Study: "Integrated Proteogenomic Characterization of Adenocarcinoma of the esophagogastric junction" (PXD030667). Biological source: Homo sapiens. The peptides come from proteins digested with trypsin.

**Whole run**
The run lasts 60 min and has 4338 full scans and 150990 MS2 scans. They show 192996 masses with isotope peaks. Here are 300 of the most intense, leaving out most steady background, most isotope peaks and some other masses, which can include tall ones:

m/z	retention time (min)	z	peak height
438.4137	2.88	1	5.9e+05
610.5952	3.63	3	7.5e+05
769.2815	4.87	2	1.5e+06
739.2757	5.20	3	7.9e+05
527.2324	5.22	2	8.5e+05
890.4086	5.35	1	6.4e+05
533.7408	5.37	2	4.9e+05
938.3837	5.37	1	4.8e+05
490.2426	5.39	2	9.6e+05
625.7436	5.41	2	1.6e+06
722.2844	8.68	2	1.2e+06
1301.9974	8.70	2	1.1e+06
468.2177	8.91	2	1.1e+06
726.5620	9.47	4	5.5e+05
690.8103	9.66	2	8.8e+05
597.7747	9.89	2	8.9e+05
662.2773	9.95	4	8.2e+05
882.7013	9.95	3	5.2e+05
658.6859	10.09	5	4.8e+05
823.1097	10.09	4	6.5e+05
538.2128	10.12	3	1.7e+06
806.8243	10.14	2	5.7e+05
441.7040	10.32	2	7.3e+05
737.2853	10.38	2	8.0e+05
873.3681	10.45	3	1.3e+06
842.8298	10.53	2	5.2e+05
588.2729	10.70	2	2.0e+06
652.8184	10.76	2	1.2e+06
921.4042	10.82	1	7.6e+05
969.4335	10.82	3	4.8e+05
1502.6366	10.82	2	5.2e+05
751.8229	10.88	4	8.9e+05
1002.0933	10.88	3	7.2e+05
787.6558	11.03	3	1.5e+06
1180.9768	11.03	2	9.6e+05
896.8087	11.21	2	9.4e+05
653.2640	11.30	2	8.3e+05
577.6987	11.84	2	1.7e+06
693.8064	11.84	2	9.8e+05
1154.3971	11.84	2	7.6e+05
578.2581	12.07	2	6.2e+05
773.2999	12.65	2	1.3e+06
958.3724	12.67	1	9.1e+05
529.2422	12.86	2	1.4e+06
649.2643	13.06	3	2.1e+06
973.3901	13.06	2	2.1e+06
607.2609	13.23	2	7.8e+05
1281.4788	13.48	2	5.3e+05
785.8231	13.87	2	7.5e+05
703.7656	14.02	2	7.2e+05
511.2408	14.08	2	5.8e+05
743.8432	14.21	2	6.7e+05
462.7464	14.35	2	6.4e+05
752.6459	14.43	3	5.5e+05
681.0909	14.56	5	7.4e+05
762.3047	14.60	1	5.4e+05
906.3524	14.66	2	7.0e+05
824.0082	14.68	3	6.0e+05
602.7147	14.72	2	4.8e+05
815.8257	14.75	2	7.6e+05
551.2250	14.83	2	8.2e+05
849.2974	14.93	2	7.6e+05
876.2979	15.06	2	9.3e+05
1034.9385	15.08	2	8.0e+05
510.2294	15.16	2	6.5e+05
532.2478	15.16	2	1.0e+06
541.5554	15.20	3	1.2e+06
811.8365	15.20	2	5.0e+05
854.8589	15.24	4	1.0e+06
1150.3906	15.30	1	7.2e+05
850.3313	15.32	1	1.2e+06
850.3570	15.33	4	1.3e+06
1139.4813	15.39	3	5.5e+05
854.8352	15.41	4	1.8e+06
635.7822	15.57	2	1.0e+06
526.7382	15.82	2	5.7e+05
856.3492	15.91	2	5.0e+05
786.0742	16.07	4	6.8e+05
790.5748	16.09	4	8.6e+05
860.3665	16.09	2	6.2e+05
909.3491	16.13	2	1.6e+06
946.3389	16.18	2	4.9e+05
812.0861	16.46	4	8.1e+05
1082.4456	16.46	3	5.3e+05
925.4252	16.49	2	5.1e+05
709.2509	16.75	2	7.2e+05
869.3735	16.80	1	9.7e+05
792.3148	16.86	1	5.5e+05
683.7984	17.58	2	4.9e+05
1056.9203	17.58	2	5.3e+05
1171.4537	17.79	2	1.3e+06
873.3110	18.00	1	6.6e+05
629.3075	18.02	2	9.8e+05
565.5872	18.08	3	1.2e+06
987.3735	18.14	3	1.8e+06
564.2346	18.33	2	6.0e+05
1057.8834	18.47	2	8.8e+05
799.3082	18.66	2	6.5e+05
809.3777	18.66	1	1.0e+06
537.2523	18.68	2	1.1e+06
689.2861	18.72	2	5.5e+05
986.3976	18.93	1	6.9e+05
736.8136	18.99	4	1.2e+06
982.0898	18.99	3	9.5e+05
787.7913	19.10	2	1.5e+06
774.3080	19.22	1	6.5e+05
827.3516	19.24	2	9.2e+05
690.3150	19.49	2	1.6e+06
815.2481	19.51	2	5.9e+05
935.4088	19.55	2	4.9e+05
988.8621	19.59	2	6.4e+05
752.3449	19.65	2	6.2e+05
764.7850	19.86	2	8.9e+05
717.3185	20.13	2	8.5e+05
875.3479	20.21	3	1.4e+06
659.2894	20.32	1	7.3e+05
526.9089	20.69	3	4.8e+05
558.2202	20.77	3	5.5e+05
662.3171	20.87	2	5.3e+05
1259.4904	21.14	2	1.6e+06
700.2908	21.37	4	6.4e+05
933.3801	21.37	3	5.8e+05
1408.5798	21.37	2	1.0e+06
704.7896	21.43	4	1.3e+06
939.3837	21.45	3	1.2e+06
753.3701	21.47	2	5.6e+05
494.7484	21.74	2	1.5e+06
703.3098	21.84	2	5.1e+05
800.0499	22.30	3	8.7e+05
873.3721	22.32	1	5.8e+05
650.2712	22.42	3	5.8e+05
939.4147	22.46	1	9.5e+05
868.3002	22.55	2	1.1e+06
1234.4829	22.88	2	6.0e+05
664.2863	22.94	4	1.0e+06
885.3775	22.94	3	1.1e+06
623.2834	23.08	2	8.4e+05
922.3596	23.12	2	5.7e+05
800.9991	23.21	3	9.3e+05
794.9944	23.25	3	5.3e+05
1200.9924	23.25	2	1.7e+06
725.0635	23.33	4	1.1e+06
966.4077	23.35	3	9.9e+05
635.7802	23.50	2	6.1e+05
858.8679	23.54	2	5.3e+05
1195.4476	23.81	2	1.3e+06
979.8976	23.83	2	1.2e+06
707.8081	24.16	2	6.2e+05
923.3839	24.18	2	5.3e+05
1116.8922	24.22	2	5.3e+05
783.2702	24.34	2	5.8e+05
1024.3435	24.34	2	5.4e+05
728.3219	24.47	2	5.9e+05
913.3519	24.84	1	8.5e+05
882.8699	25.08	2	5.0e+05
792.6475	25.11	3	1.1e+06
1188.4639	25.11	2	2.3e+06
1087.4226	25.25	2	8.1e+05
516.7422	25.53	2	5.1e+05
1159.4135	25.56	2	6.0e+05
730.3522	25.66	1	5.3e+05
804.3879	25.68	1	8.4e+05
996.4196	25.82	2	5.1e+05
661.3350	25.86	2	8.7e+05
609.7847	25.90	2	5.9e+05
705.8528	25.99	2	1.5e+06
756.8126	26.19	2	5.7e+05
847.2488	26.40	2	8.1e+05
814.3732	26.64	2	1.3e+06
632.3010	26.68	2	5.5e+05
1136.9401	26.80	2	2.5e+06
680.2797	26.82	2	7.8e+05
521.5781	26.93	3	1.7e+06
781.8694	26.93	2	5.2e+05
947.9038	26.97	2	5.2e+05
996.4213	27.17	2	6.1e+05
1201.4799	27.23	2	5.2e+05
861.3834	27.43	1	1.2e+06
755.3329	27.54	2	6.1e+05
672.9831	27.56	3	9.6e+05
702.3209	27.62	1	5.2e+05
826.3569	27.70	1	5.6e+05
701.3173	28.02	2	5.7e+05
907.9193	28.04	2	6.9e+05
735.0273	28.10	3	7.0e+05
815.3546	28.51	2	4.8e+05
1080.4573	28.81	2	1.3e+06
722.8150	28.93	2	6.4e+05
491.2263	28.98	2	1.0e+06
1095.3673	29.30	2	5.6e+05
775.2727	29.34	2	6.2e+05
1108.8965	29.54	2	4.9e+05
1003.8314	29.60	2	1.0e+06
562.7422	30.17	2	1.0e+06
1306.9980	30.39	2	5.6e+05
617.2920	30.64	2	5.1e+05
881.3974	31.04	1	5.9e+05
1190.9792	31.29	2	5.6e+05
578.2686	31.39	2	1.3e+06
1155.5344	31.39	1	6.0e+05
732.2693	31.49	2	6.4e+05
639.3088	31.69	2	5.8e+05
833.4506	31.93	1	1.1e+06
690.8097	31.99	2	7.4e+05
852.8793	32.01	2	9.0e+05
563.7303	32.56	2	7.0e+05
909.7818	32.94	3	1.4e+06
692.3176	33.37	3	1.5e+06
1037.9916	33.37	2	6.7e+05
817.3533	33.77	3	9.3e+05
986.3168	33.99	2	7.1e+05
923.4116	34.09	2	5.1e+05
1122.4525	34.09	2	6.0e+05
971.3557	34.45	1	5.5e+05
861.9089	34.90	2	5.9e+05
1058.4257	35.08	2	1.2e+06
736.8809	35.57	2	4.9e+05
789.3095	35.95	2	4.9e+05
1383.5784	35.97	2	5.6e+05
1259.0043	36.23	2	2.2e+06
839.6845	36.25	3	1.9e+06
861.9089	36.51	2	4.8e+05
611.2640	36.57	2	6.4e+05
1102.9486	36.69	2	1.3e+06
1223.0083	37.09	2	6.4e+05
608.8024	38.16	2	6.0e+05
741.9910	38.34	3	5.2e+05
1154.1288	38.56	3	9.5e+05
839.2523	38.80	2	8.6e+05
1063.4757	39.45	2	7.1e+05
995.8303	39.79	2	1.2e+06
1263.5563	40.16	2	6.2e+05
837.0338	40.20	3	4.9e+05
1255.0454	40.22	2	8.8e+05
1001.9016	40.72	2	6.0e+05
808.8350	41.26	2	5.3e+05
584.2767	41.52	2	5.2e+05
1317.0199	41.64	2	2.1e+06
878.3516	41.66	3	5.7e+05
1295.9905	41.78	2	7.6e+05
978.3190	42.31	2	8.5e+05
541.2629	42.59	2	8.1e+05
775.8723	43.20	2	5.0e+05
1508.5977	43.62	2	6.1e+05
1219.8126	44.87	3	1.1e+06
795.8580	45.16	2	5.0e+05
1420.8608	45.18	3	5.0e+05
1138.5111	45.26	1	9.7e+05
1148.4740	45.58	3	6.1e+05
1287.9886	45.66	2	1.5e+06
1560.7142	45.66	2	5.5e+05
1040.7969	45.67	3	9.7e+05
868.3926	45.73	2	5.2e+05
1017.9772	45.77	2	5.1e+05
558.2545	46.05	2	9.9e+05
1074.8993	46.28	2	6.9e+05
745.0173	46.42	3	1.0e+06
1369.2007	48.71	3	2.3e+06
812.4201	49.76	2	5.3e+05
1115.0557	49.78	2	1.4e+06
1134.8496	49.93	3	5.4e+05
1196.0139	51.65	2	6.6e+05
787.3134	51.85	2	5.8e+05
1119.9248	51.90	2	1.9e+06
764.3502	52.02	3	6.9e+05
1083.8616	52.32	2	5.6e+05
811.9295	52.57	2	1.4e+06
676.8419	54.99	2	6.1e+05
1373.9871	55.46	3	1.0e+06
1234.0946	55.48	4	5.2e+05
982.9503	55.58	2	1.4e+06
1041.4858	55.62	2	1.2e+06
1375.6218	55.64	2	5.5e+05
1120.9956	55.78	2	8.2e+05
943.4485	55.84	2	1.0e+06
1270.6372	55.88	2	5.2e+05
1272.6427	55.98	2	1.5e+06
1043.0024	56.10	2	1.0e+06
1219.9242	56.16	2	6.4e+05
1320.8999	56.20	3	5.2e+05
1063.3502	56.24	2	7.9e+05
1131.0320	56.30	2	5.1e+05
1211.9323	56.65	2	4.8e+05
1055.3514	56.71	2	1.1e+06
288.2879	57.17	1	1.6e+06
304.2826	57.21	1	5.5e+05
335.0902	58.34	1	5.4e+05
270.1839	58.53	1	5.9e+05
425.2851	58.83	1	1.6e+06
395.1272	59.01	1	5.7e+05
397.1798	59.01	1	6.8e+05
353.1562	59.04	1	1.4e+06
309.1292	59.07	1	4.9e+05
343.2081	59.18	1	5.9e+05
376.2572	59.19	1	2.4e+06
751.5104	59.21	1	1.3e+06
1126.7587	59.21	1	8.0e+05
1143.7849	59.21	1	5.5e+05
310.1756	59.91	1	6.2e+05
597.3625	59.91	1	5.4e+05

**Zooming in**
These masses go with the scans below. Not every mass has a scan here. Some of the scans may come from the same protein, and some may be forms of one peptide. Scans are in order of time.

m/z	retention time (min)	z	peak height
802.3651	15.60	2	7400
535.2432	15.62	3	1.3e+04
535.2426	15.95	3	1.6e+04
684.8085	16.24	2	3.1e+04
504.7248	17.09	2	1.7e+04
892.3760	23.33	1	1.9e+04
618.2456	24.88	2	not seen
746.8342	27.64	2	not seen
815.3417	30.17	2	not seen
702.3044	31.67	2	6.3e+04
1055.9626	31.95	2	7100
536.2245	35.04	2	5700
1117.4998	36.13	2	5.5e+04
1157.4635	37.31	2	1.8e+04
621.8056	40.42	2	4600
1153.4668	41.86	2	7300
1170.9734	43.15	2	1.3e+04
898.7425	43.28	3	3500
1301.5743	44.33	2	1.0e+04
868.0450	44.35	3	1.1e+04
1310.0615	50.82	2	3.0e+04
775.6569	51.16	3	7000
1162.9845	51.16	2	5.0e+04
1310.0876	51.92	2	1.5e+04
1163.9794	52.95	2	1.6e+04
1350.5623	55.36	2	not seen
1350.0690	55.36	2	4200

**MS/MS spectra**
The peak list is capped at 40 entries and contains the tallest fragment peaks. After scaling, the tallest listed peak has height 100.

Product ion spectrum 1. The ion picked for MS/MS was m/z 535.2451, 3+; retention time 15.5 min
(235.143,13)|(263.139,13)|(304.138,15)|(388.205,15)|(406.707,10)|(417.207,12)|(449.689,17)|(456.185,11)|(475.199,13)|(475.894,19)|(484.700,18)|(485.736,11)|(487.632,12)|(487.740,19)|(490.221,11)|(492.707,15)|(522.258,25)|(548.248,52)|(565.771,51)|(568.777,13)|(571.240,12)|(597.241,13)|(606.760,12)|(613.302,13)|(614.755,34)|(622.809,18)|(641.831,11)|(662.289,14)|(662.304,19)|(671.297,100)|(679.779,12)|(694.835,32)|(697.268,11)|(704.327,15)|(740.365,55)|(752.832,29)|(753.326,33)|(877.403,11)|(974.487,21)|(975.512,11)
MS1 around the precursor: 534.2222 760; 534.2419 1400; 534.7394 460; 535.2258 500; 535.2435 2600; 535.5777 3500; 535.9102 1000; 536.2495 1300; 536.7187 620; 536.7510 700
Likeliest peptide: VYISS(+79.97)PHSSPAHNK
Match confidence: high
Explained peaks: 235.143: a2, 263.139: b2, 487.740: y9^2+, 522.258: y10-H3PO4^2+, 565.771: y11-H3PO4^2+, 571.240: y10^2+, 614.755: y11^2+, 662.289: y12-H2O^2+, 671.297: y12^2+, 740.365: y7, 752.832: y13^2+, 974.487: y9

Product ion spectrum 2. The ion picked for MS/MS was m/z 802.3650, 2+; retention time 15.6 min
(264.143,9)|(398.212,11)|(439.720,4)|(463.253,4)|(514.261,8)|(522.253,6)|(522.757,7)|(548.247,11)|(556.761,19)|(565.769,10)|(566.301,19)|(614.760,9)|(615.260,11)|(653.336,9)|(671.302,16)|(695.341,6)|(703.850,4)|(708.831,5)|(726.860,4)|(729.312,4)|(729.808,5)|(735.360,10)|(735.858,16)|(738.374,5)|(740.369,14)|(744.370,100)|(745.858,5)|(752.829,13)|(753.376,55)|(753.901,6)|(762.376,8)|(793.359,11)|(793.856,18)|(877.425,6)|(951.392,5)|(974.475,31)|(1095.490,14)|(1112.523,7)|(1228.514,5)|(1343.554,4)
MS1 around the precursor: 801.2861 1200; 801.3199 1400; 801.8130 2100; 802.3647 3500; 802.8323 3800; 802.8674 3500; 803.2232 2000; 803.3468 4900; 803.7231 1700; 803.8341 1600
The same neutral mass as scan 1, in a different charge state and at about the same time. The peaks in common include that scan's y7, y9, y11^2+, y12^2+ and y13^2+.
Likeliest peptide: VYISS(+79.97)PHSSPAHNK
Match confidence: very high
Explained peaks: 398.212: y3, 463.253: b4, 522.253: y10-H3PO4^2+, 522.757: y10-H3PO4^2+ iso1, 565.769: y11-H3PO4^2+, 566.301: y5, 614.760: y11^2+, 615.260: y11^2+ iso1, 653.336: y6, 671.302: y12^2+, 703.850: y13-H3PO4^2+, 729.312: b13^2+, 729.808: b13^2+ iso1, 740.369: y7, 752.829: y13^2+, 753.376: p-H3PO4^2+, 793.359: p-H2O^2+, 793.856: p-NH3^2+, 877.425: y8, 951.392: b8, 974.475: y9, 1228.514: y11, 1343.554: b12

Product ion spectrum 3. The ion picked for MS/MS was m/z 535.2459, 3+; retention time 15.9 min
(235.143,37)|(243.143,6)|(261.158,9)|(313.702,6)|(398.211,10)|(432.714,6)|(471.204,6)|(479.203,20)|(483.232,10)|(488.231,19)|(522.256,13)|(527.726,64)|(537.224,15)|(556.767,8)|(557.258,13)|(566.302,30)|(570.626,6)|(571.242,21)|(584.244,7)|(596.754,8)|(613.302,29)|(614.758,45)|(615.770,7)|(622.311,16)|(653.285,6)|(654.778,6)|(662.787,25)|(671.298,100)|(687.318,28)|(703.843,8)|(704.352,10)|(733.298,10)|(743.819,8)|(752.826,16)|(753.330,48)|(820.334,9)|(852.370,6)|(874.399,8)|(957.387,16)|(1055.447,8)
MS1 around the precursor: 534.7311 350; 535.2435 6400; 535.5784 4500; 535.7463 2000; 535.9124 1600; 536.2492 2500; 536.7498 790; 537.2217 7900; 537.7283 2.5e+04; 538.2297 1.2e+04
The same neutral mass as scan 2, at another charge and at about the same time. A modification may sit on another residue here, which would move the fragments between the two sites. Recurring here: scan 2's y3, y5, y11^2+, y12^2+ and y13^2+.
Likeliest peptide: VYISSPHSS(+79.97)PAHNK
Match confidence: high
Explained peaks: 235.143: a2, 243.143: y2-H2O, 261.158: y2, 398.211: y3, 479.203: y8^2+, 522.256: y10-H3PO4^2+, 527.726: y9^2+, 566.302: y5, 571.242: y10^2+, 614.758: y11^2+, 622.311: y12-H3PO4^2+, 662.787: y12-NH3^2+, 671.298: y12^2+, 703.843: y13-H3PO4^2+, 733.298: y6, 743.819: y13-H2O^2+, 752.826: y13^2+, 820.334: y7, 957.387: y8

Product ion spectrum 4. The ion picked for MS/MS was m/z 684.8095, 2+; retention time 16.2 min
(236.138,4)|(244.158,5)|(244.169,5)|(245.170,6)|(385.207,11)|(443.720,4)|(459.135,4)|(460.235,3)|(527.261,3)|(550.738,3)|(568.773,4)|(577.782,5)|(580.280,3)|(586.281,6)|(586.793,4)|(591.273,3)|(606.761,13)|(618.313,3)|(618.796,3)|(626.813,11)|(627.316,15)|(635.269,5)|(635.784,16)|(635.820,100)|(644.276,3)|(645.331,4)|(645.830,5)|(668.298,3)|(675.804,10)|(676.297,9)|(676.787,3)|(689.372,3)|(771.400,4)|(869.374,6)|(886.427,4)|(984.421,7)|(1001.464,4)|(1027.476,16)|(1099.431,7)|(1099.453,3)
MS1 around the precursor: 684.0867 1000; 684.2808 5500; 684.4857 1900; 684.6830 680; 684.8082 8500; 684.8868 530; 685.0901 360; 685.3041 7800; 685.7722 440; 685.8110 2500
Likeliest peptide: VGIDDTSRNS(+79.97)PK
Match confidence: moderate
Close rivals: VGIDDTS(+79.97)RNSPK (very low); VGIDDT(+79.97)SRNSPK (very low)
The doubt is over which residue is modified.
Explained peaks (top candidate): 244.169: y2, 385.207: b4, 443.720: y8-H3PO4^2+, 586.281: y11-H3PO4^2+, 606.761: y10^2+, 635.269: y11^2+, 635.820: p-H3PO4^2+, 675.804: p-H2O^2+, 676.297: p-NH3^2+, 771.400: y7-H3PO4, 869.374: y7, 886.427: y8-H3PO4, 984.421: y8, 1001.464: y9-H3PO4, 1027.476: b10-H3PO4, 1099.431: y9

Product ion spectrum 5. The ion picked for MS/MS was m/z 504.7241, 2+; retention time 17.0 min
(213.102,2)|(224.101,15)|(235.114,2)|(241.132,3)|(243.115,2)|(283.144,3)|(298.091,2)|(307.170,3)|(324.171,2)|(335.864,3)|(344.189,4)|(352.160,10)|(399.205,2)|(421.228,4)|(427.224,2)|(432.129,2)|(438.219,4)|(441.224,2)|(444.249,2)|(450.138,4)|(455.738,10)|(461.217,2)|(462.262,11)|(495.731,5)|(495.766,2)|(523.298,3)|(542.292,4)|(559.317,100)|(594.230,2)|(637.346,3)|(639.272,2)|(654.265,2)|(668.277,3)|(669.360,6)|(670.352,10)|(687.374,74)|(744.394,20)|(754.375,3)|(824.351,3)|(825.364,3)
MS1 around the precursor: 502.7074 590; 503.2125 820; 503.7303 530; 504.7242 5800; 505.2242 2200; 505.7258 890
Likeliest peptide: S(+79.97)PGQPSSLR
Match confidence: very high
Explained peaks: 224.101: b3-H3PO4, 344.189: y6^2+, 352.160: b4-H3PO4, 421.228: y8^2+, 432.129: b4-H2O, 444.249: y4-H2O, 450.138: b4, 455.738: p-H3PO4^2+, 462.262: y4, 495.731: p-H2O^2+, 542.292: y5-NH3, 559.317: y5, 669.360: y6-H2O, 670.352: y6-NH3, 687.374: y6, 744.394: y7

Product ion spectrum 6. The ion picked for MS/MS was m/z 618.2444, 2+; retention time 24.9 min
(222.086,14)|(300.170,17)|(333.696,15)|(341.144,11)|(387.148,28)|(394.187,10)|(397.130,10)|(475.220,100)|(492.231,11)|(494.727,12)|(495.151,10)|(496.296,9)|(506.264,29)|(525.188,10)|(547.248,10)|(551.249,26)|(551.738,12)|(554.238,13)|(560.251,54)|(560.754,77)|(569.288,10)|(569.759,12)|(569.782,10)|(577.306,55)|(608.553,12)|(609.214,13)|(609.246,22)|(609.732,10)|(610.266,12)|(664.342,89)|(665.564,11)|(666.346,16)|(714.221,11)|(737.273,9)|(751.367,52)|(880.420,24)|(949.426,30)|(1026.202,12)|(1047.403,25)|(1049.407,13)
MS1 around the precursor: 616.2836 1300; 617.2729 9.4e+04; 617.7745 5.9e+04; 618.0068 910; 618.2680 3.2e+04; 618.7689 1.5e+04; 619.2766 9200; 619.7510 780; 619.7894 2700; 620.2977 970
Likeliest peptide: STS(+79.97)ESSASFPR
Match confidence: very high
Explained peaks: 387.148: b4-H3PO4, 475.220: y9-H3PO4^2+, 506.264: y4, 577.306: y5, 609.246: p-H2O^2+, 609.732: p-NH3^2+, 664.342: y6, 751.367: y7, 880.420: y8, 949.426: y9-H3PO4, 1047.403: y9

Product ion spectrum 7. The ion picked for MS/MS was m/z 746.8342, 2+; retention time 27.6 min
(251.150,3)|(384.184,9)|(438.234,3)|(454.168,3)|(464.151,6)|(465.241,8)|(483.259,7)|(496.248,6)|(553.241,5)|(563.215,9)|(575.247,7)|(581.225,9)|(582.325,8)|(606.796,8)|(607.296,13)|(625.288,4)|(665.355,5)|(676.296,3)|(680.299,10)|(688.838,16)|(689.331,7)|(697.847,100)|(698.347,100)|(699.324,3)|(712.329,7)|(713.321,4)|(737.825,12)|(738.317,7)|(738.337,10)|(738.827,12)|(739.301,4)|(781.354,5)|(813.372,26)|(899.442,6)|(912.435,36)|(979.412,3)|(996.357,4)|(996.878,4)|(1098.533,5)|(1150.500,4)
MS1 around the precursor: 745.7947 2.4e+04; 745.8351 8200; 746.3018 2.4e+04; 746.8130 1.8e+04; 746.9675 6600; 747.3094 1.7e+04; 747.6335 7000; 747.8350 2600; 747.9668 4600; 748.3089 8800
Likeliest peptide: S(+79.97)LNSVVTSEPDKH
Match confidence: very high
Explained peaks: 384.184: b4-H3PO4, 464.151: b4-H2O, 483.259: b5-H3PO4, 496.248: y4, 563.215: b5-H2O, 581.225: b5, 582.325: b6-H3PO4, 606.796: y11^2+, 625.288: y5, 680.299: b6, 697.847: p-H3PO4^2+, 698.347: p-H3PO4^2+ iso1, 712.329: y6, 737.825: p-H2O^2+, 738.317: p-NH3^2+, 781.354: b7, 813.372: y7, 899.442: b9-H3PO4, 912.435: y8, 979.412: b9-H2O, 1098.533: y10

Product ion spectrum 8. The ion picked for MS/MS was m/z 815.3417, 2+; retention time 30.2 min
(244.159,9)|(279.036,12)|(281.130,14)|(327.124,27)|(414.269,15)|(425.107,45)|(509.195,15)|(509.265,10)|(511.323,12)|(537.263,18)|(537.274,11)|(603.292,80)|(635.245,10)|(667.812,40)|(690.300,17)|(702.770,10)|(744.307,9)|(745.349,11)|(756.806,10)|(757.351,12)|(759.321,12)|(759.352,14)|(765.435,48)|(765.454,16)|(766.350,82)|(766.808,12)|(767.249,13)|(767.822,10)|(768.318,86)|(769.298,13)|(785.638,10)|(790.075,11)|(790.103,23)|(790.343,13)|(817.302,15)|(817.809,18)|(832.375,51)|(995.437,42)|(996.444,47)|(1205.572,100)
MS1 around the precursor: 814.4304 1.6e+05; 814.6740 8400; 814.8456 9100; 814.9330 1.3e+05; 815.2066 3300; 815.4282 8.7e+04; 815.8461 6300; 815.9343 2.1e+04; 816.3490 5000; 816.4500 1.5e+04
Likeliest peptide: S(+79.97)QEPIYSEEASGPR
Match confidence: high
Explained peaks: 279.036: b2-NH3, 327.124: b3-H3PO4, 425.107: b3, 537.263: b5-H3PO4, 603.292: y11^2+, 635.245: b5, 667.812: y12^2+, 745.349: y7, 766.350: p-H3PO4^2+, 832.375: y8, 995.437: y9, 996.444: y9 iso1, 1205.572: y11

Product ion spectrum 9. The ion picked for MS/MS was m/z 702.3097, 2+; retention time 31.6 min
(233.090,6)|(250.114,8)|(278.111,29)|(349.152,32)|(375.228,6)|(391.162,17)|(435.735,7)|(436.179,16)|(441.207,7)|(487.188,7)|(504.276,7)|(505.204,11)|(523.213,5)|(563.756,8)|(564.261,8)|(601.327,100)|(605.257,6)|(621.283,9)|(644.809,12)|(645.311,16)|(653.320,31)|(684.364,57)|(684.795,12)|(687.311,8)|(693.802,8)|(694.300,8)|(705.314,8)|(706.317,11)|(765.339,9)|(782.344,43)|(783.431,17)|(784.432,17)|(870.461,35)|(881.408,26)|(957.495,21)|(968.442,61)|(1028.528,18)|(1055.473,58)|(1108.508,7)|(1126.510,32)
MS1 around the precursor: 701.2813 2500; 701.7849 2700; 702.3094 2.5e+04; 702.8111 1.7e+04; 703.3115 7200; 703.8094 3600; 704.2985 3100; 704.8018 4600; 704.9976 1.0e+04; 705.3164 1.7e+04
Likeliest peptide: YNASSVT(+79.97)PESLR
Match confidence: very high
Explained peaks: 250.114: a2, 278.111: b2, 349.152: b3, 375.228: y3, 435.735: y8-H3PO4^2+, 436.179: b4, 441.207: y7^2+, 504.276: y4, 505.204: b5-H2O, 523.213: b5, 563.756: y10^2+, 564.261: y10^2+ iso1, 601.327: y5, 605.257: b6-NH3, 653.320: p-H3PO4^2+, 684.364: y6-H3PO4, 693.802: p-NH3^2+, 694.300: p-NH3^2+ iso1, 705.314: b7-H3PO4, 782.344: y6, 783.431: y7-H3PO4, 870.461: y8-H3PO4, 881.408: y7, 957.495: y9-H3PO4, 968.442: y8, 1028.528: y10-H3PO4, 1055.473: y9, 1108.508: y10-H2O, 1126.510: y10

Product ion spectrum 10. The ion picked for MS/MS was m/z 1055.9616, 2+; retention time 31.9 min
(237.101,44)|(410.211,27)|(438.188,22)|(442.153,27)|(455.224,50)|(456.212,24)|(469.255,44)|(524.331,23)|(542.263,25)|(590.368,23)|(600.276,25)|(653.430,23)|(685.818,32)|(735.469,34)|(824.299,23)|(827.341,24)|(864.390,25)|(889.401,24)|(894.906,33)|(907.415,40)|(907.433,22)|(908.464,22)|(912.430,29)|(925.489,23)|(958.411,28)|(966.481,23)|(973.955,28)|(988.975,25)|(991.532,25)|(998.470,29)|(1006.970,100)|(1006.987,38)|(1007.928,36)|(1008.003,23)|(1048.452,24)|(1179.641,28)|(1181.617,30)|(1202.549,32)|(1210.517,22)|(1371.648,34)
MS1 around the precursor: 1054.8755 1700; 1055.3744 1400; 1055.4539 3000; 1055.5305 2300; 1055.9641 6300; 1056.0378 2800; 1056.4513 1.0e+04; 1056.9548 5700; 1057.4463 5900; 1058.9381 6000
Likeliest peptide: S(+79.97)LSQGSTNSNMLDVQGGAHK
Match confidence: moderate
Close rivals: SLSQGSTNS(+79.97)NMLDVQGGAHK (very low); SLSQGS(+79.97)TNSNMLDVQGGAHK (very low)
The doubt is over which residue is modified.
Explained peaks (top candidate): 455.224: b5-H3PO4, 469.255: y5, 542.263: b6-H3PO4, 685.818: y13^2+, 907.415: y18-NH3^2+, 958.411: b10-H3PO4, 1006.970: p-H3PO4^2+, 1202.549: b12-H3PO4

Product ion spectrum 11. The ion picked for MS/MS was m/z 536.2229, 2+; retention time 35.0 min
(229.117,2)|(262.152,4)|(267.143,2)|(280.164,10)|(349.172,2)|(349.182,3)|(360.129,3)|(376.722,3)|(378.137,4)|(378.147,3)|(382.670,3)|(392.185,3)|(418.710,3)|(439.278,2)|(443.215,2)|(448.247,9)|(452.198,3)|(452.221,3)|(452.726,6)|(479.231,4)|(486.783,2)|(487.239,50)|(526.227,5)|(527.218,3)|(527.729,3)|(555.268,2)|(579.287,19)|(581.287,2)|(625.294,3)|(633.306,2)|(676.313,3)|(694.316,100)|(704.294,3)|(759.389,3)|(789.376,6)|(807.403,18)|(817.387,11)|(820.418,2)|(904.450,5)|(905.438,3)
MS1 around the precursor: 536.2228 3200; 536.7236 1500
Likeliest peptide: S(+79.97)PLDMVSSR
Match confidence: very high
Explained peaks: 229.117: LD internal, 262.152: y2, 280.164: b3-H3PO4, 349.182: y3, 360.129: b3-H2O, 378.147: b3, 448.247: y4, 452.726: y8^2+, 487.239: p-H3PO4^2+, 526.227: b5-H3PO4, 527.218: p-H2O^2+, 579.287: y5, 625.294: b6-H3PO4, 676.313: y6-H2O, 694.316: y6, 807.403: y7, 904.450: y8

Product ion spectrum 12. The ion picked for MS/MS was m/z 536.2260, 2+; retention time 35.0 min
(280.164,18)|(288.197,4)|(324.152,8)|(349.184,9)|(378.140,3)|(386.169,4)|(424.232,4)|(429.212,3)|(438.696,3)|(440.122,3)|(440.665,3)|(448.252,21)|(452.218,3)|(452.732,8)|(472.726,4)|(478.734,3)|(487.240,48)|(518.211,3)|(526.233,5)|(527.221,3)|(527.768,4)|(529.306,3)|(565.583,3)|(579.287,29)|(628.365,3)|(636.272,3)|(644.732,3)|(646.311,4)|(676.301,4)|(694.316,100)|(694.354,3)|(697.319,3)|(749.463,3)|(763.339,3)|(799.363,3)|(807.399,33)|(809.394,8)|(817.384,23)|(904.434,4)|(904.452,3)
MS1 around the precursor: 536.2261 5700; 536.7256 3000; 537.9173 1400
Same precursor as scan 11 and at about the same time. Shared peaks include that scan's b3, y3, y4, y5, y6, y7, y8 and y8^2+.
Likeliest peptide: S(+79.97)PLDMVSSR
Match confidence: very high
Explained peaks: 280.164: b3-H3PO4, 349.184: y3, 378.140: b3, 448.252: y4, 452.732: y8^2+, 487.240: p-H3PO4^2+, 526.233: b5-H3PO4, 527.221: p-H2O^2+, 579.287: y5, 676.301: y6-H2O, 694.316: y6, 799.363: b8-H3PO4, 807.399: y7, 904.452: y8

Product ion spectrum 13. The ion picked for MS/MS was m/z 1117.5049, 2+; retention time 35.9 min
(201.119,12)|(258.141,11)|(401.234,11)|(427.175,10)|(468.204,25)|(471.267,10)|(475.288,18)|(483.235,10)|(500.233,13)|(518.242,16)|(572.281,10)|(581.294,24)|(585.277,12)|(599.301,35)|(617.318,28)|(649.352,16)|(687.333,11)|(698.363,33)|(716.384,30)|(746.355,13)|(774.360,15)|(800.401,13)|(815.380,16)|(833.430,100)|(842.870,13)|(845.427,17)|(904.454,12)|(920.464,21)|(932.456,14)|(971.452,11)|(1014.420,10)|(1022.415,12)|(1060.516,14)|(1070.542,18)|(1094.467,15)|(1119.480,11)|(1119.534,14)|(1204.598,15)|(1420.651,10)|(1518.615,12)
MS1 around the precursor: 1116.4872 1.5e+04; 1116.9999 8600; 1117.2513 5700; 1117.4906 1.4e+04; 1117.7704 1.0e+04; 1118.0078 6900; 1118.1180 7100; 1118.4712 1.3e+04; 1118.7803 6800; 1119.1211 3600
Likeliest peptide: VSITSEVESTS(+79.97)NSPSSSSLQK
Match confidence: very low
Close rivals: VSITSEVEST(+79.97)SNSPSSSSLQK (very low); VSITSEVES(+79.97)TSNSPSSSSLQK (very low); VSITSEVESTSNS(+79.97)PSSSSLQK (very low)
The doubt is over which residue is modified.
Explained peaks (top candidate): 258.141: y2-NH3, 401.234: b4, 475.288: y4, 599.301: b6-H2O, 617.318: b6, 649.352: y6, 698.363: b7-H2O, 716.384: b7, 833.430: y8, 845.427: b8, 920.464: y9, 932.456: b9, 1204.598: y12-H3PO4, 1420.651: y14-H3PO4, 1518.615: y14

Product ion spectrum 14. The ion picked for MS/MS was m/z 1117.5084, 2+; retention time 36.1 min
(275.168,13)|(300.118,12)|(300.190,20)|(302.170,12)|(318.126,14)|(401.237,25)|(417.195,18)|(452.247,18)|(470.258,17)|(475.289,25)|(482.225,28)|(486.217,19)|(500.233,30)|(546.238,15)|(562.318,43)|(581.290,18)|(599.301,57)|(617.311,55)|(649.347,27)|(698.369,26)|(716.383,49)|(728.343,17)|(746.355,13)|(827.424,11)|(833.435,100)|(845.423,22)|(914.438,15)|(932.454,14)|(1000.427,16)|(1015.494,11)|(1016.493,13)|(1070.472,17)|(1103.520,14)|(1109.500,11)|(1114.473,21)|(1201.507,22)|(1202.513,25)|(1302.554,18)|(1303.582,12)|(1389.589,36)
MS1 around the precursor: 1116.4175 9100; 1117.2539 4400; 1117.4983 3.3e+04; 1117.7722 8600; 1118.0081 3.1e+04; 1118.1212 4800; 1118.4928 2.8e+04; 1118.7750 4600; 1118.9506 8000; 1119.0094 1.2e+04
Likeliest peptide: VSITSEVESTSNS(+79.97)PSSSSLQK
Match confidence: very high
Explained peaks: 275.168: y2, 300.118: TSE-H2O internal, 300.190: b3, 302.170: SIT internal, 318.126: TSE internal, 401.237: b4, 417.195: TSEV internal, 470.258: b5-H2O, 475.289: y4, 562.318: y5, 599.301: b6-H2O, 617.311: b6, 649.347: y6, 698.369: b7-H2O, 716.383: b7, 833.435: y8, 845.423: b8, 914.438: b9-H2O, 932.454: b9, 1000.427: y9, 1015.494: b10-H2O, 1016.493: y10-H3PO4, 1103.520: y11-H3PO4, 1114.473: y10, 1201.507: y11, 1202.513: y11 iso1, 1302.554: y12, 1303.582: b13-H3PO4, 1389.589: y13

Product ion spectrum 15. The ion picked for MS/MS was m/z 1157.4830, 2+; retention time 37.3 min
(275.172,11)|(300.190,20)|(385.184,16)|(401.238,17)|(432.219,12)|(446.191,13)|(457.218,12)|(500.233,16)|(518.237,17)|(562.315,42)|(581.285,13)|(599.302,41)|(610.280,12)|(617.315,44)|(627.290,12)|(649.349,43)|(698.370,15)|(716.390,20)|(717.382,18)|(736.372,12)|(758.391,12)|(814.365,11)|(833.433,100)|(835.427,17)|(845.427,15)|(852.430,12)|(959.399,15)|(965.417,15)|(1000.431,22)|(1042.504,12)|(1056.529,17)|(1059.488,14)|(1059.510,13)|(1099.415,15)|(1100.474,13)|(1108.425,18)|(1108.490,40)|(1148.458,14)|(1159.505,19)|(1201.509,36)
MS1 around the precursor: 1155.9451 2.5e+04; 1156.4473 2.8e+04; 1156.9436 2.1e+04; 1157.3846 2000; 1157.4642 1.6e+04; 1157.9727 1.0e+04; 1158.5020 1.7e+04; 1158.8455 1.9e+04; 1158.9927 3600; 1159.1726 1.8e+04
Relative to scan 14, the neutral mass is about 79.95 Da heavier. Shared peaks include that scan's b7, b8, y2, y5, y6, y8, y9 and y11.
Likeliest peptide: VSITSEVES(+79.97)TSNS(+79.97)PSSSSLQK
Match confidence: low
Close rivals: VSITSEVESTS(+79.97)NS(+79.97)PSSSSLQK (very low); VSITSEVEST(+79.97)SNS(+79.97)PSSSSLQK (very low)
The doubt is over which residue is modified.
Explained peaks (top candidate): 275.172: y2, 300.190: b3, 401.238: b4, 562.315: y5, 599.302: b6-H2O, 617.315: b6, 649.349: y6, 698.370: b7-H2O, 716.390: b7, 736.372: y7, 833.433: y8, 845.427: b8, 1000.431: y9, 1108.490: p-H3PO4^2+, 1201.509: y11

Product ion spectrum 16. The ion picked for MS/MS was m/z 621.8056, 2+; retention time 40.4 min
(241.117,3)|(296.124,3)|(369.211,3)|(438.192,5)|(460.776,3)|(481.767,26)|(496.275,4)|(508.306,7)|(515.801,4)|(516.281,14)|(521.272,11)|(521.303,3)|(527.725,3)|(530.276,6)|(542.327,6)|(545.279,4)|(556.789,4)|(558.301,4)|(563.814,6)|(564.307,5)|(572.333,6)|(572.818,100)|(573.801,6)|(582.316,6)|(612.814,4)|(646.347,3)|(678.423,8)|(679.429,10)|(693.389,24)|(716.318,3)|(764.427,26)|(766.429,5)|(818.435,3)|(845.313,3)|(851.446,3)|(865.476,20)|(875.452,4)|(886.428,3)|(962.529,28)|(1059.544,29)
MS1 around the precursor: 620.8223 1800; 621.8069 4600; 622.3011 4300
Likeliest peptide: LS(+79.97)PTAATVQFK
Match confidence: very high
Explained peaks: 481.767: y9^2+, 516.281: y10-H3PO4^2+, 521.303: y4, 572.818: p-H3PO4^2+, 693.389: y6, 764.427: y7, 865.476: y8, 962.529: y9

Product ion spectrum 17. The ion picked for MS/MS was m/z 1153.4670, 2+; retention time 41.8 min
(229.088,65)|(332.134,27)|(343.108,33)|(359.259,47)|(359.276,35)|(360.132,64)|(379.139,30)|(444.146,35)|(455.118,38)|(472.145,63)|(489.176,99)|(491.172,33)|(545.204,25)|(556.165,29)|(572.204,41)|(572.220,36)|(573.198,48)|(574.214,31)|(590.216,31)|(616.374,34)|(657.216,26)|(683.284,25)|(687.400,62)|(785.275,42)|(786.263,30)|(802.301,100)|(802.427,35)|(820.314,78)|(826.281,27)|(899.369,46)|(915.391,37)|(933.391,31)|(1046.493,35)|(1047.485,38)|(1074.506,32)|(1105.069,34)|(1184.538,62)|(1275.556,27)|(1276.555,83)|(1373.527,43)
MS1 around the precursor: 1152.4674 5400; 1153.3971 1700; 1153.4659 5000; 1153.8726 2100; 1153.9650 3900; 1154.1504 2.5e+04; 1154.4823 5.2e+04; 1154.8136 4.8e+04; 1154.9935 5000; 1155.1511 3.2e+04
Likeliest peptide: NNMETETLC(+57.02)S(+79.97)DEDAQELVK
Match confidence: very high
Explained peaks: 332.134: a3, 343.108: b3-NH3, 359.259: y3, 360.132: b3, 472.145: b4-NH3, 489.176: b4, 572.220: b5-H2O, 573.198: b5-NH3, 590.216: b5, 616.374: y5, 687.400: y6, 802.301: b7-H2O, 802.427: y7, 820.314: b7, 915.391: b8-H2O, 933.391: b8, 1046.493: y9, 1275.556: y11-H3PO4, 1373.527: y11

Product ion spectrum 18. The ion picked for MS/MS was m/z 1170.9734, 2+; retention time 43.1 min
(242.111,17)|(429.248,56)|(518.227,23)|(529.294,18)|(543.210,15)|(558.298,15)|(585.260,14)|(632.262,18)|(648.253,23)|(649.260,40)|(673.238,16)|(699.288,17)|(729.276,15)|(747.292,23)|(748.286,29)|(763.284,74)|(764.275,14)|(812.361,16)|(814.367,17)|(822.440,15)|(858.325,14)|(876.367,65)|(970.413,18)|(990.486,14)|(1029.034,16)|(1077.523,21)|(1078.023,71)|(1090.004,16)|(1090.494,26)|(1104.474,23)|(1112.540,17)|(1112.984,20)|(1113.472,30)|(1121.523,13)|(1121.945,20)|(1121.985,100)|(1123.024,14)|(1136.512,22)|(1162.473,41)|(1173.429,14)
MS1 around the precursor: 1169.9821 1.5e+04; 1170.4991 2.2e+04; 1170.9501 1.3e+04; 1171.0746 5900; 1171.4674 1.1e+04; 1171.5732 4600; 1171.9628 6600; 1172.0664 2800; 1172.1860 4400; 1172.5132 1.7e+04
Likeliest peptide: S(+79.97)PSYTNDSTATFIIDGM(+15.99)HC(+57.02)K
Match confidence: moderate
Explained peaks: 518.227: b5-H3PO4, 632.262: b6-H3PO4, 648.253: y5, 699.288: y6-CH4SO, 747.292: b7-H3PO4, 763.284: y6, 876.367: y7, 1121.985: p-H3PO4^2+, 1136.512: y9, 1162.473: p-NH3^2+

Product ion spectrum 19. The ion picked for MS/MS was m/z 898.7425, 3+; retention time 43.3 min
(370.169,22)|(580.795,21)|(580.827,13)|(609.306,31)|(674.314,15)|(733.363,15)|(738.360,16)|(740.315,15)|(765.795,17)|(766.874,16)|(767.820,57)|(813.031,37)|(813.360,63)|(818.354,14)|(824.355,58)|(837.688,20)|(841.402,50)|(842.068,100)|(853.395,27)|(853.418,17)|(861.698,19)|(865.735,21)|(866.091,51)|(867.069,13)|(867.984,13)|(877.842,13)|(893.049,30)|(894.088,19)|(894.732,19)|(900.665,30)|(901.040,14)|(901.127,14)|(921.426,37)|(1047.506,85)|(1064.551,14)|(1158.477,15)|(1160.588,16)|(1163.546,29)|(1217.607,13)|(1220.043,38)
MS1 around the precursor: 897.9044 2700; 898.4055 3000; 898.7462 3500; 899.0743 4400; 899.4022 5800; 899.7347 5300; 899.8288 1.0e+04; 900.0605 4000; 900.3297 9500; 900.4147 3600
Likeliest peptide: SPGQPS(+79.97)SLRSDDGLGPPLPPPEEER
Match confidence: very low
Close rivals: SPGQPSS(+79.97)LRSDDGLGPPLPPPEEER (very low); SPGQPSSLRS(+79.97)DDGLGPPLPPPEEER (very low); S(+79.97)PGQPSSLRSDDGLGPPLPPPEEER (very low)
The doubt is over which residue is modified.
Explained peaks (top candidate): 370.169: b4, 580.795: y10^2+, 609.306: y11^2+, 767.820: b15^2+, 853.395: y7, 866.091: p-H3PO4^3+, 921.426: b18^2+, 1160.588: y10, 1217.607: y11

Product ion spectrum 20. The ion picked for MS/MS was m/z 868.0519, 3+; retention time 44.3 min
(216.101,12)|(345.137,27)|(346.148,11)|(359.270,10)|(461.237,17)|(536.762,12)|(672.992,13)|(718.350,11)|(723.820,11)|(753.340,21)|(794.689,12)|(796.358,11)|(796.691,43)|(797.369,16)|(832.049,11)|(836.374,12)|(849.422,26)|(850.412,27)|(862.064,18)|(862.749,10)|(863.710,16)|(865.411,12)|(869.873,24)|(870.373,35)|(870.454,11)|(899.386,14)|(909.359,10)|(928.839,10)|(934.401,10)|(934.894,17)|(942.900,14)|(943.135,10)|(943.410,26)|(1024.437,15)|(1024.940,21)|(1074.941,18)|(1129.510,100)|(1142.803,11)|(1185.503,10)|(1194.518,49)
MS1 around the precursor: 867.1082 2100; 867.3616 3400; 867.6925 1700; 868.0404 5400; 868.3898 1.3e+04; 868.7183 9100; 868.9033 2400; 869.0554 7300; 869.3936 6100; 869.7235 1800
Likeliest peptide: SQEPIYSEEASGPRS(+79.97)PLDMVSSR
Match confidence: low
Close rivals: SQEPIYSEEASGPRSPLDMVS(+79.97)SR (very low); SQEPIYSEEASGPRSPLDMVSS(+79.97)R (very low); SQEPIYSEEAS(+79.97)GPRSPLDMVSSR (very low)
The doubt is over which residue is modified.
Explained peaks (top candidate): 216.101: b2, 345.137: b3, 461.237: PIYS internal, 718.350: b6, 753.340: y20^3+, 850.412: y16-H3PO4^2+, 862.064: p-H2O^3+, 899.386: y16^2+, 934.401: b8, 942.900: y17^2+, 943.410: y17^2+ iso1, 1024.437: y18^2+, 1024.940: y18^2+ iso1, 1129.510: y20^2+, 1185.503: y21-NH3^2+

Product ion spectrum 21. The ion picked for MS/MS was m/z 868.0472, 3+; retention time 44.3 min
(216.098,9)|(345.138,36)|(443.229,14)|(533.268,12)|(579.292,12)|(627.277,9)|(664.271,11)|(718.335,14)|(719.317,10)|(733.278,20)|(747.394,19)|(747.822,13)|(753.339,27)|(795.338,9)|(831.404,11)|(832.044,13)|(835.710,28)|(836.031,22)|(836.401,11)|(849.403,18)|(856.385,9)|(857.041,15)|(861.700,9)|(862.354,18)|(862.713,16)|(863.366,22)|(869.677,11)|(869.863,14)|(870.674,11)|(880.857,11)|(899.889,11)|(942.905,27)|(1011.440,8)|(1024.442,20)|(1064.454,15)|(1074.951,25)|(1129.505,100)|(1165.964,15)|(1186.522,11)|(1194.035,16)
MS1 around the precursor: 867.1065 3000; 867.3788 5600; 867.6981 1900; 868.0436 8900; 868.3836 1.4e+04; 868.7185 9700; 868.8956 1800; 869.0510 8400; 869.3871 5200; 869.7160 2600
Likeliest peptide: SQEPIYSEEASGPRS(+79.97)PLDMVSSR
Match confidence: moderate
Close rivals: SQEPIYSEEAS(+79.97)GPRSPLDMVSSR (very low)
The doubt is over which residue is modified.
Explained peaks (top candidate): 216.098: b2, 345.138: b3, 579.292: y5, 718.335: b6, 719.317: PIYSEE internal, 753.339: y20^3+, 849.403: b16-H3PO4^2+, 942.905: y17^2+, 1024.442: y18^2+, 1129.505: y20^2+, 1194.035: y21^2+

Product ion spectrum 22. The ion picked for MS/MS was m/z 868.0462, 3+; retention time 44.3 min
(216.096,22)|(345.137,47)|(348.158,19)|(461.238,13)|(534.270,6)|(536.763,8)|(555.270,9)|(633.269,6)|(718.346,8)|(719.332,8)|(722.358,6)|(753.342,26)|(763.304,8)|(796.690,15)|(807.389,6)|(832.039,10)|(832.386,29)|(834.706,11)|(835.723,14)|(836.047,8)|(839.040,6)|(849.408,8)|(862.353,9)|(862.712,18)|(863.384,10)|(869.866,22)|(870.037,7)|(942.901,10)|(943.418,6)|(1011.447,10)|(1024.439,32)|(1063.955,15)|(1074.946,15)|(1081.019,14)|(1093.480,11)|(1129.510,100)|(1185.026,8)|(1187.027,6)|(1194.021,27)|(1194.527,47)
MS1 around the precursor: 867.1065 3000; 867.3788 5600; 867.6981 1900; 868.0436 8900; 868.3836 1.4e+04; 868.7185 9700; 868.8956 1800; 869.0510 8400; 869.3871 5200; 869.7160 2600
Likeliest peptide: SQEPIYSEEASGPRS(+79.97)PLDMVSSR
Match confidence: low
Close rivals: SQEPIYSEEAS(+79.97)GPRSPLDMVSSR (very low)
The doubt is over which residue is modified.
Explained peaks (top candidate): 216.096: b2, 345.137: b3, 461.238: PIYS internal, 555.270: b5, 718.346: b6, 807.389: y7, 839.040: y22^3+, 942.901: y17^2+, 1024.439: y18^2+, 1129.510: y20^2+, 1185.026: y21-H2O^2+, 1194.021: y21^2+, 1194.527: y21^2+ iso1

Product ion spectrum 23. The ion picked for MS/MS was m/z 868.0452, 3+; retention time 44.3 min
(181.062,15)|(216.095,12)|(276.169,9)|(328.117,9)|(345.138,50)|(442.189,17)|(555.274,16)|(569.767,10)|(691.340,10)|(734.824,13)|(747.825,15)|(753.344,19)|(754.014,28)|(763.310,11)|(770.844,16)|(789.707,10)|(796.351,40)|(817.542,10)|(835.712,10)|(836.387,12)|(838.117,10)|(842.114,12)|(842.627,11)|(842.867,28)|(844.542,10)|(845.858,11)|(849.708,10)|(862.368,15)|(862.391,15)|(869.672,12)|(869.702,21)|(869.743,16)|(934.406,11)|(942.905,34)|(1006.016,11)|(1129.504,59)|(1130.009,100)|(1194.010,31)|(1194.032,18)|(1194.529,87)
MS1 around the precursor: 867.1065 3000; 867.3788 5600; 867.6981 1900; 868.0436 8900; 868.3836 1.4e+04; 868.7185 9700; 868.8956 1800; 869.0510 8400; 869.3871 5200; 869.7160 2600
Likeliest peptide: SQEPIYSEEASGPRS(+79.97)PLDMVSSR
Match confidence: low
Close rivals: SQEPIYSEEASGPRSPLDMVS(+79.97)SR (very low); SQEPIYSEEASGPRSPLDMVSS(+79.97)R (very low); SQEPIYSEEAS(+79.97)GPRSPLDMVSSR (very low)
The doubt is over which residue is modified.
Explained peaks (top candidate): 216.095: b2, 345.138: b3, 442.189: b4, 555.274: b5, 734.824: y13^2+, 796.351: y21^3+, 862.368: p-NH3^3+, 934.406: b8, 942.905: y17^2+, 1129.504: y20^2+, 1130.009: y20^2+ iso1, 1194.032: y21^2+

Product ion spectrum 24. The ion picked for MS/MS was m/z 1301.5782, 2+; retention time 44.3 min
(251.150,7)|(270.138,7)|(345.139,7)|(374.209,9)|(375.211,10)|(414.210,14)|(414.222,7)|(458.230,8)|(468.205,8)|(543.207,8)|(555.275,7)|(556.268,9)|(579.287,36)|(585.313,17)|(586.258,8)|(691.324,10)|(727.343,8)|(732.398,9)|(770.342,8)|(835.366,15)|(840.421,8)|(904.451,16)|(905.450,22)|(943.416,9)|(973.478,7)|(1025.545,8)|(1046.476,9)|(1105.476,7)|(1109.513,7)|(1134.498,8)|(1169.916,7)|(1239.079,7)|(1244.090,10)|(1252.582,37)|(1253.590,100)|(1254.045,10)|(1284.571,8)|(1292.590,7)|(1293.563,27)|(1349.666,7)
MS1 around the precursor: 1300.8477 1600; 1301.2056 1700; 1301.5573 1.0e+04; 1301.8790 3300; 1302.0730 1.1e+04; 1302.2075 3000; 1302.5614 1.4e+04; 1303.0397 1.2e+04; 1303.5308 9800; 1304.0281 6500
Likeliest peptide: SQEPIYSEEASGPRS(+79.97)PLDMVSSR
Match confidence: high
Explained peaks: 345.139: b3, 555.275: b5, 579.287: y5, 691.324: y12^2+, 770.342: y14^2+, 904.451: y8, 973.478: y9-H3PO4, 1134.498: b10, 1252.582: p-H3PO4^2+, 1292.590: p-H2O^2+

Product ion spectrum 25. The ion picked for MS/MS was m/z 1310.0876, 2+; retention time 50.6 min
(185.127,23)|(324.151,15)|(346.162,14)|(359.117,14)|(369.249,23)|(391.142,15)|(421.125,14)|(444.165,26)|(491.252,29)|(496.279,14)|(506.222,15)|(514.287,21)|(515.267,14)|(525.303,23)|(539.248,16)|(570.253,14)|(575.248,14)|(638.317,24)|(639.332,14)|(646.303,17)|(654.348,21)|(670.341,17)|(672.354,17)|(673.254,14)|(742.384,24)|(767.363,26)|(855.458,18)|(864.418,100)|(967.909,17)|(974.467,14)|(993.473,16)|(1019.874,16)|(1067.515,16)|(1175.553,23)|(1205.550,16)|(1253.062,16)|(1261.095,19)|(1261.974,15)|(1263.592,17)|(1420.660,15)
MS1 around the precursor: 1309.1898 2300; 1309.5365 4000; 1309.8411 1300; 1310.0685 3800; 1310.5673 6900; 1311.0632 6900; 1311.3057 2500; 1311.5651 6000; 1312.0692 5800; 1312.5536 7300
Likeliest peptide: AILASESSIETEDLS(+79.97)EPEFQSTR
Match confidence: high
Explained peaks: 185.127: b2, 369.249: b4, 391.142: SESS internal, 491.252: y4, 638.317: y5, 654.348: b7-H2O, 672.354: b7, 767.363: y6, 864.418: y7, 993.473: y8, 1175.553: y10-H3PO4, 1261.095: p-H3PO4^2+

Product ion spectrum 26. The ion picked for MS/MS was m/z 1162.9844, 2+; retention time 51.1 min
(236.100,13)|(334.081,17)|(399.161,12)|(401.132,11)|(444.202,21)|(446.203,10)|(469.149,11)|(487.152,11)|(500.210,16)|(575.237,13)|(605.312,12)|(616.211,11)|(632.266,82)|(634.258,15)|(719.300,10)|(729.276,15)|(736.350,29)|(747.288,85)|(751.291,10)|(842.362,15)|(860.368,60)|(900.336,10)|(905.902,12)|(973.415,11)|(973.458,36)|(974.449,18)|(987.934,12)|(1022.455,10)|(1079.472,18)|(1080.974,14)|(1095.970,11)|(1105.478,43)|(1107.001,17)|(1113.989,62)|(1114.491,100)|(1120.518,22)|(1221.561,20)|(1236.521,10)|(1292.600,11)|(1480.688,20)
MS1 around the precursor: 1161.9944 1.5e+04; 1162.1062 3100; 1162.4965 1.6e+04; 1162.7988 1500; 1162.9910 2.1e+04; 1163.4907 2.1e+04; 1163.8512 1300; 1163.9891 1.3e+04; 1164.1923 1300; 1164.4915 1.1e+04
Likeliest peptide: S(+79.97)PSYTNDSTATFIIDGMHC(+57.02)K
Match confidence: high
Explained peaks: 334.081: b3-H2O, 444.202: y3, 575.237: y4, 632.266: y5, 729.276: y6-H2O, 747.288: y6, 842.362: y7-H2O, 860.368: y7, 905.902: y16^2+, 973.458: y8, 1079.472: y19^2+, 1113.989: p-H3PO4^2+, 1114.491: p-H3PO4^2+ iso1, 1120.518: y9, 1221.561: y10, 1292.600: y11, 1480.688: y13

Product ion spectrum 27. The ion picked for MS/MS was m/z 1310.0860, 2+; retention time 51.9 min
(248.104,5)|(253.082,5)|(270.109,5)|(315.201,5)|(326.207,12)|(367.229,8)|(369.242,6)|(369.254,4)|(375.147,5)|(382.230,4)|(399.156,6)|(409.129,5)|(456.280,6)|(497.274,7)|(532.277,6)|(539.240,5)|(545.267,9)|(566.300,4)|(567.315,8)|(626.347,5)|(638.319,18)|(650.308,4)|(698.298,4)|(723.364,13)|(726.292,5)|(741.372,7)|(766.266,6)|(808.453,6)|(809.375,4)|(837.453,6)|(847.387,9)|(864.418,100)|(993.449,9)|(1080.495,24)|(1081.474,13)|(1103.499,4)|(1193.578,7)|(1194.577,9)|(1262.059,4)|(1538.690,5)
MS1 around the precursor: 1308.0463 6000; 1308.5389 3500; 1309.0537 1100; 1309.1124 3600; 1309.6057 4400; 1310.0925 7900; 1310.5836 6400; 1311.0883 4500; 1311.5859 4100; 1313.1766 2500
The same precursor as scan 25. A modification may sit on another residue here, which would move the fragments between the two sites. The peaks in common include that scan's b4, y5 and y7.
Likeliest peptide: AILASESS(+79.97)IETEDLSEPEFQSTR
Match confidence: low
Close rivals: AILASES(+79.97)SIETEDLSEPEFQSTR (very low)
The doubt is over which residue is modified.
Explained peaks (top candidate): 369.254: b4, 375.147: ASES internal, 456.280: b5, 567.315: b6-H2O, 638.319: y5, 741.372: b8-H3PO4, 847.387: y7-NH3, 864.418: y7, 993.449: y8, 1080.495: y9, 1081.474: b10, 1193.578: y10, 1194.577: y10 iso1, 1538.690: y13

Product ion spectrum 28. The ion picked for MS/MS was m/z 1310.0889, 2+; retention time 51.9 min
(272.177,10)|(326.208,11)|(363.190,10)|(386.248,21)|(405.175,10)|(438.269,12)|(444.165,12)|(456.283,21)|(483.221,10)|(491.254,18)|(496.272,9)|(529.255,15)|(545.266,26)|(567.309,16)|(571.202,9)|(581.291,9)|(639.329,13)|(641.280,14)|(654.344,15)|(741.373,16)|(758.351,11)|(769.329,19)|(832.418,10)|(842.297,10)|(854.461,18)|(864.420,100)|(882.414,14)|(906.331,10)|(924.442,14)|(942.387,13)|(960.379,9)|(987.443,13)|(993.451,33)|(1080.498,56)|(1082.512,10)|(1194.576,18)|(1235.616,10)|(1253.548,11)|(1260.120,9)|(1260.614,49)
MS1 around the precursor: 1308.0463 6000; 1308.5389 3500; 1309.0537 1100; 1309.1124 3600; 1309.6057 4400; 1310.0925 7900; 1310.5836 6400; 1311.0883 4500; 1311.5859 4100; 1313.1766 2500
Likeliest peptide: AILASESS(+79.97)IETEDLSEPEFQSTR
Match confidence: very low
Close rivals: AILASESSIET(+79.97)EDLSEPEFQSTR (very low); AILASES(+79.97)SIETEDLSEPEFQSTR (very low); AILAS(+79.97)ESSIETEDLSEPEFQSTR (very low)
The doubt is over which residue is modified.
Explained peaks (top candidate): 405.175: EFQ internal, 438.269: b5-H2O, 456.283: b5, 491.254: y4, 567.309: b6-H2O, 654.344: b7-H2O, 741.373: b8-H3PO4, 854.461: b9-H3PO4, 864.420: y7, 882.414: y15-NH3^2+, 993.451: y8, 1080.498: y9

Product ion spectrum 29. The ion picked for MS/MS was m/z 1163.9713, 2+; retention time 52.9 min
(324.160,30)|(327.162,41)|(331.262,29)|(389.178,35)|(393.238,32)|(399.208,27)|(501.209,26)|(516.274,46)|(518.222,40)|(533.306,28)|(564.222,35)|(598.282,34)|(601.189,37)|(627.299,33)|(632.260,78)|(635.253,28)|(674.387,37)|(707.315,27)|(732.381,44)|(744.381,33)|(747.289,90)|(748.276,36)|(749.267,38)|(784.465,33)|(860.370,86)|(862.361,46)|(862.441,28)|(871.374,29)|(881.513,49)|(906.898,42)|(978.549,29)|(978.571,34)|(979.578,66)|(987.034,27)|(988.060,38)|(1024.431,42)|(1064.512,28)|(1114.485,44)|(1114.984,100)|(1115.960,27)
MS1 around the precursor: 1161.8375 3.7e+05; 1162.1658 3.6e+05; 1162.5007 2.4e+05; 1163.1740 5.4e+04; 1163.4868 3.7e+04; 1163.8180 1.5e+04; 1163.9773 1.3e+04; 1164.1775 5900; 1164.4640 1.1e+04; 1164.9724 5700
Likeliest peptide: SPSYTN(+0.98)DSTAT(+79.97)FIIDGMHC(+57.02)K at M+1
Match confidence: very low
Close rivals: S(+79.97)PSYTNDSTATFIIDGMHC(+57.02)K at M+2 (very low); SPSYTNDSTAT(+79.97)FIIDGMHC(+57.02)K at M+2 (very low)
Explained peaks (top candidate): 518.222: b5-H2O, 632.260: y5, 747.289: y6, 748.276: b7-H2O, 749.267: b7-NH3, 860.370: y7, 1114.485: p-H3PO4^2+, 1114.984: p-H3PO4^2+ iso1

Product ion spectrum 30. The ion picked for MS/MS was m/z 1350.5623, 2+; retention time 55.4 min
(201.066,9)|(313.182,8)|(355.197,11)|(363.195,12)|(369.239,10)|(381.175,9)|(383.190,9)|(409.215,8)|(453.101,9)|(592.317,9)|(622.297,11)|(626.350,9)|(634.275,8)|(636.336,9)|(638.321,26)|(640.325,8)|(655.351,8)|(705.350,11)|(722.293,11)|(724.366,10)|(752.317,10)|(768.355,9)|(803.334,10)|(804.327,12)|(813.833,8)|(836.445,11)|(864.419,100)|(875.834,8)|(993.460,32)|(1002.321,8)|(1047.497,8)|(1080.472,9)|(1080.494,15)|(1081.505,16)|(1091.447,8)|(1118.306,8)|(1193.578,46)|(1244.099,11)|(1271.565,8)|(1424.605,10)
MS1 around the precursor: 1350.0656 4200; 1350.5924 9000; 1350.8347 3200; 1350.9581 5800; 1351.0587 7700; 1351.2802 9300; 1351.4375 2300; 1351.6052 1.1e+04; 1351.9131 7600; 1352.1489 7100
Likeliest peptide: AILAS(+79.97)ESSIET(+79.97)EDLSEPEFQSTR at M+1
Match confidence: very low
Close rivals: AILASES(+79.97)SIET(+79.97)EDLSEPEFQSTR at M+1 (very low); AILAS(+79.97)ESS(+79.97)IETEDLSEPEFQSTR at M+1 (very low); AILASESS(+79.97)IET(+79.97)EDLSEPEFQSTR at M+1 (very low)
The doubt is over which residue is modified.
Explained peaks (top candidate): 363.195: y3, 638.321: y5, 752.317: b7, 864.419: y7, 993.460: y8, 1080.494: y9, 1081.505: y9 iso1, 1193.578: y10

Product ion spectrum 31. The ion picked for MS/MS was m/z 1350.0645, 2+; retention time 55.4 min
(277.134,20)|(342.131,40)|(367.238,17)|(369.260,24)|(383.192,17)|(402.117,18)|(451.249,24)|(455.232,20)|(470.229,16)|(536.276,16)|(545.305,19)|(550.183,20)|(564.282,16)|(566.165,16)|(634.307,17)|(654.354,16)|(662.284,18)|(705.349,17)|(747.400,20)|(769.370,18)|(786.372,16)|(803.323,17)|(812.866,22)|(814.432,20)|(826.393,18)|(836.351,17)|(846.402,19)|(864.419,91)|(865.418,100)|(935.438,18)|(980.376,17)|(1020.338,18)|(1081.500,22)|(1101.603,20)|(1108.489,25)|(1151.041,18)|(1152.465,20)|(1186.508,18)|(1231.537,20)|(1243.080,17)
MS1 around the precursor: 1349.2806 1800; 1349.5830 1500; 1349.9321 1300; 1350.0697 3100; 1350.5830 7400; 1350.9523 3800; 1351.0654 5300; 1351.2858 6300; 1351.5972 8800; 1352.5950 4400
Likeliest peptide: AILAS(+79.97)ESSIETEDLS(+79.97)EPEFQSTR
Match confidence: very low
Close rivals: AILASES(+79.97)SIETEDLS(+79.97)EPEFQSTR (very low); AILASESS(+79.97)IETEDLS(+79.97)EPEFQSTR (very low); AILASESSIET(+79.97)EDLS(+79.97)EPEFQSTR (very low)
The doubt is over which residue is modified.
Explained peaks (top candidate): 654.354: b7-H3PO4, 846.402: y7-H2O, 864.419: y7, 865.418: y7 iso1, 1081.500: b10, 1152.465: y20-H3PO4^2+

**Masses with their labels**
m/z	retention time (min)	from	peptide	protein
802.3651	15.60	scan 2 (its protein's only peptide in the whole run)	VYISS(+79.97)PHSSPAHNK	WDR11 (rests on one peptide)
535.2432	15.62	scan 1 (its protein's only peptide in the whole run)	VYISS(+79.97)PHSSPAHNK	WDR11 (rests on one peptide)
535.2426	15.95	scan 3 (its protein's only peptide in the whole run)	VYISSPHSS(+79.97)PAHNK	WDR11 (rests on one peptide)
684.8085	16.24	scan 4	VGIDDTSRNS(+79.97)PK (site uncertain)	ATP7A
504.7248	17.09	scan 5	S(+79.97)PGQPSSLR	SZT2
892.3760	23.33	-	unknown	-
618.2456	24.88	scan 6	STS(+79.97)ESSASFPR	SZT2
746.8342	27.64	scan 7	S(+79.97)LNSVVTSEPDKH	ATP7A
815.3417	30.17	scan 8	S(+79.97)QEPIYSEEASGPR	SZT2
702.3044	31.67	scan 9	YNASSVT(+79.97)PESLR	ATP7A
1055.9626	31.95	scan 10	S(+79.97)LSQGSTNSNMLDVQGGAHK (uncertain)	RAPGEF6, if the peptide is right
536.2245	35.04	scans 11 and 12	S(+79.97)PLDMVSSR	SZT2
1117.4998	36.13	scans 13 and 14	VSITSEVESTSNS(+79.97)PSSSSLQK	ATP7A
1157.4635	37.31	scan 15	VSITSEVES(+79.97)TSNS(+79.97)PSSSSLQK (site uncertain)	ATP7A
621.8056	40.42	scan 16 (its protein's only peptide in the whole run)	LS(+79.97)PTAATVQFK	BCL6B (rests on one peptide)
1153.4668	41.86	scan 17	NNMETETLC(+57.02)S(+79.97)DEDAQELVK	RAPGEF6
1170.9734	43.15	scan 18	S(+79.97)PSYTNDSTATFIIDGM(+15.99)HC(+57.02)K (uncertain)	ATP7A, if the peptide is right
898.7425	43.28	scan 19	SPGQPS(+79.97)SLRSDDGLGPPLPPPEEER (only a guess)	SZT2, if the peptide is right
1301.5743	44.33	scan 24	SQEPIYSEEASGPRS(+79.97)PLDMVSSR	SZT2
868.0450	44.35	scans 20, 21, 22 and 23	SQEPIYSEEASGPRS(+79.97)PLDMVSSR (uncertain)	SZT2, if the peptide is right
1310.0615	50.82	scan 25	AILASESSIETEDLS(+79.97)EPEFQSTR	SZT2
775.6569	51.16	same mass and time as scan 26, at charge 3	S(+79.97)PSYTNDSTATFIIDGMHC(+57.02)K	ATP7A
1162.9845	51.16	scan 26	S(+79.97)PSYTNDSTATFIIDGMHC(+57.02)K	ATP7A
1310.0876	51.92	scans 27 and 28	AILASESS(+79.97)IETEDLSEPEFQSTR (site uncertain)	SZT2
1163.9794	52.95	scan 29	SPSYTN(+0.98)DSTAT(+79.97)FIIDGMHC(+57.02)K at M+1 (only a guess)	ATP7A, if the peptide is right
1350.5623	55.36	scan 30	AILAS(+79.97)ESSIET(+79.97)EDLSEPEFQSTR at M+1 (only a guess)	SZT2, if the peptide is right
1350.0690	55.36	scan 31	AILAS(+79.97)ESSIETEDLS(+79.97)EPEFQSTR (only a guess)	SZT2, if the peptide is right

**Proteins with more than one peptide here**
- Scans 4, 7, 9, 13, 14, 15 and 26: 5 peptides of Copper-transporting ATPase 1 (ATP7A, Q04656). These scans cover residues 270-289, 321-332, 345-365, 1438-1449 and 1473-1485 of its 1500 residues. Scans 18 and 29 may belong here too.
- Scans 5, 6, 8, 11, 12, 20, 23, 24, 25, 27 and 28: 6 peptides of KICSTOR complex protein SZT2 (SZT2, Q5T011). These scans cover residues 1382-1404, 1640-1659 and 2122-2144 of its 3432 residues. Scans 19, 21, 22, 30 and 31 may belong here too.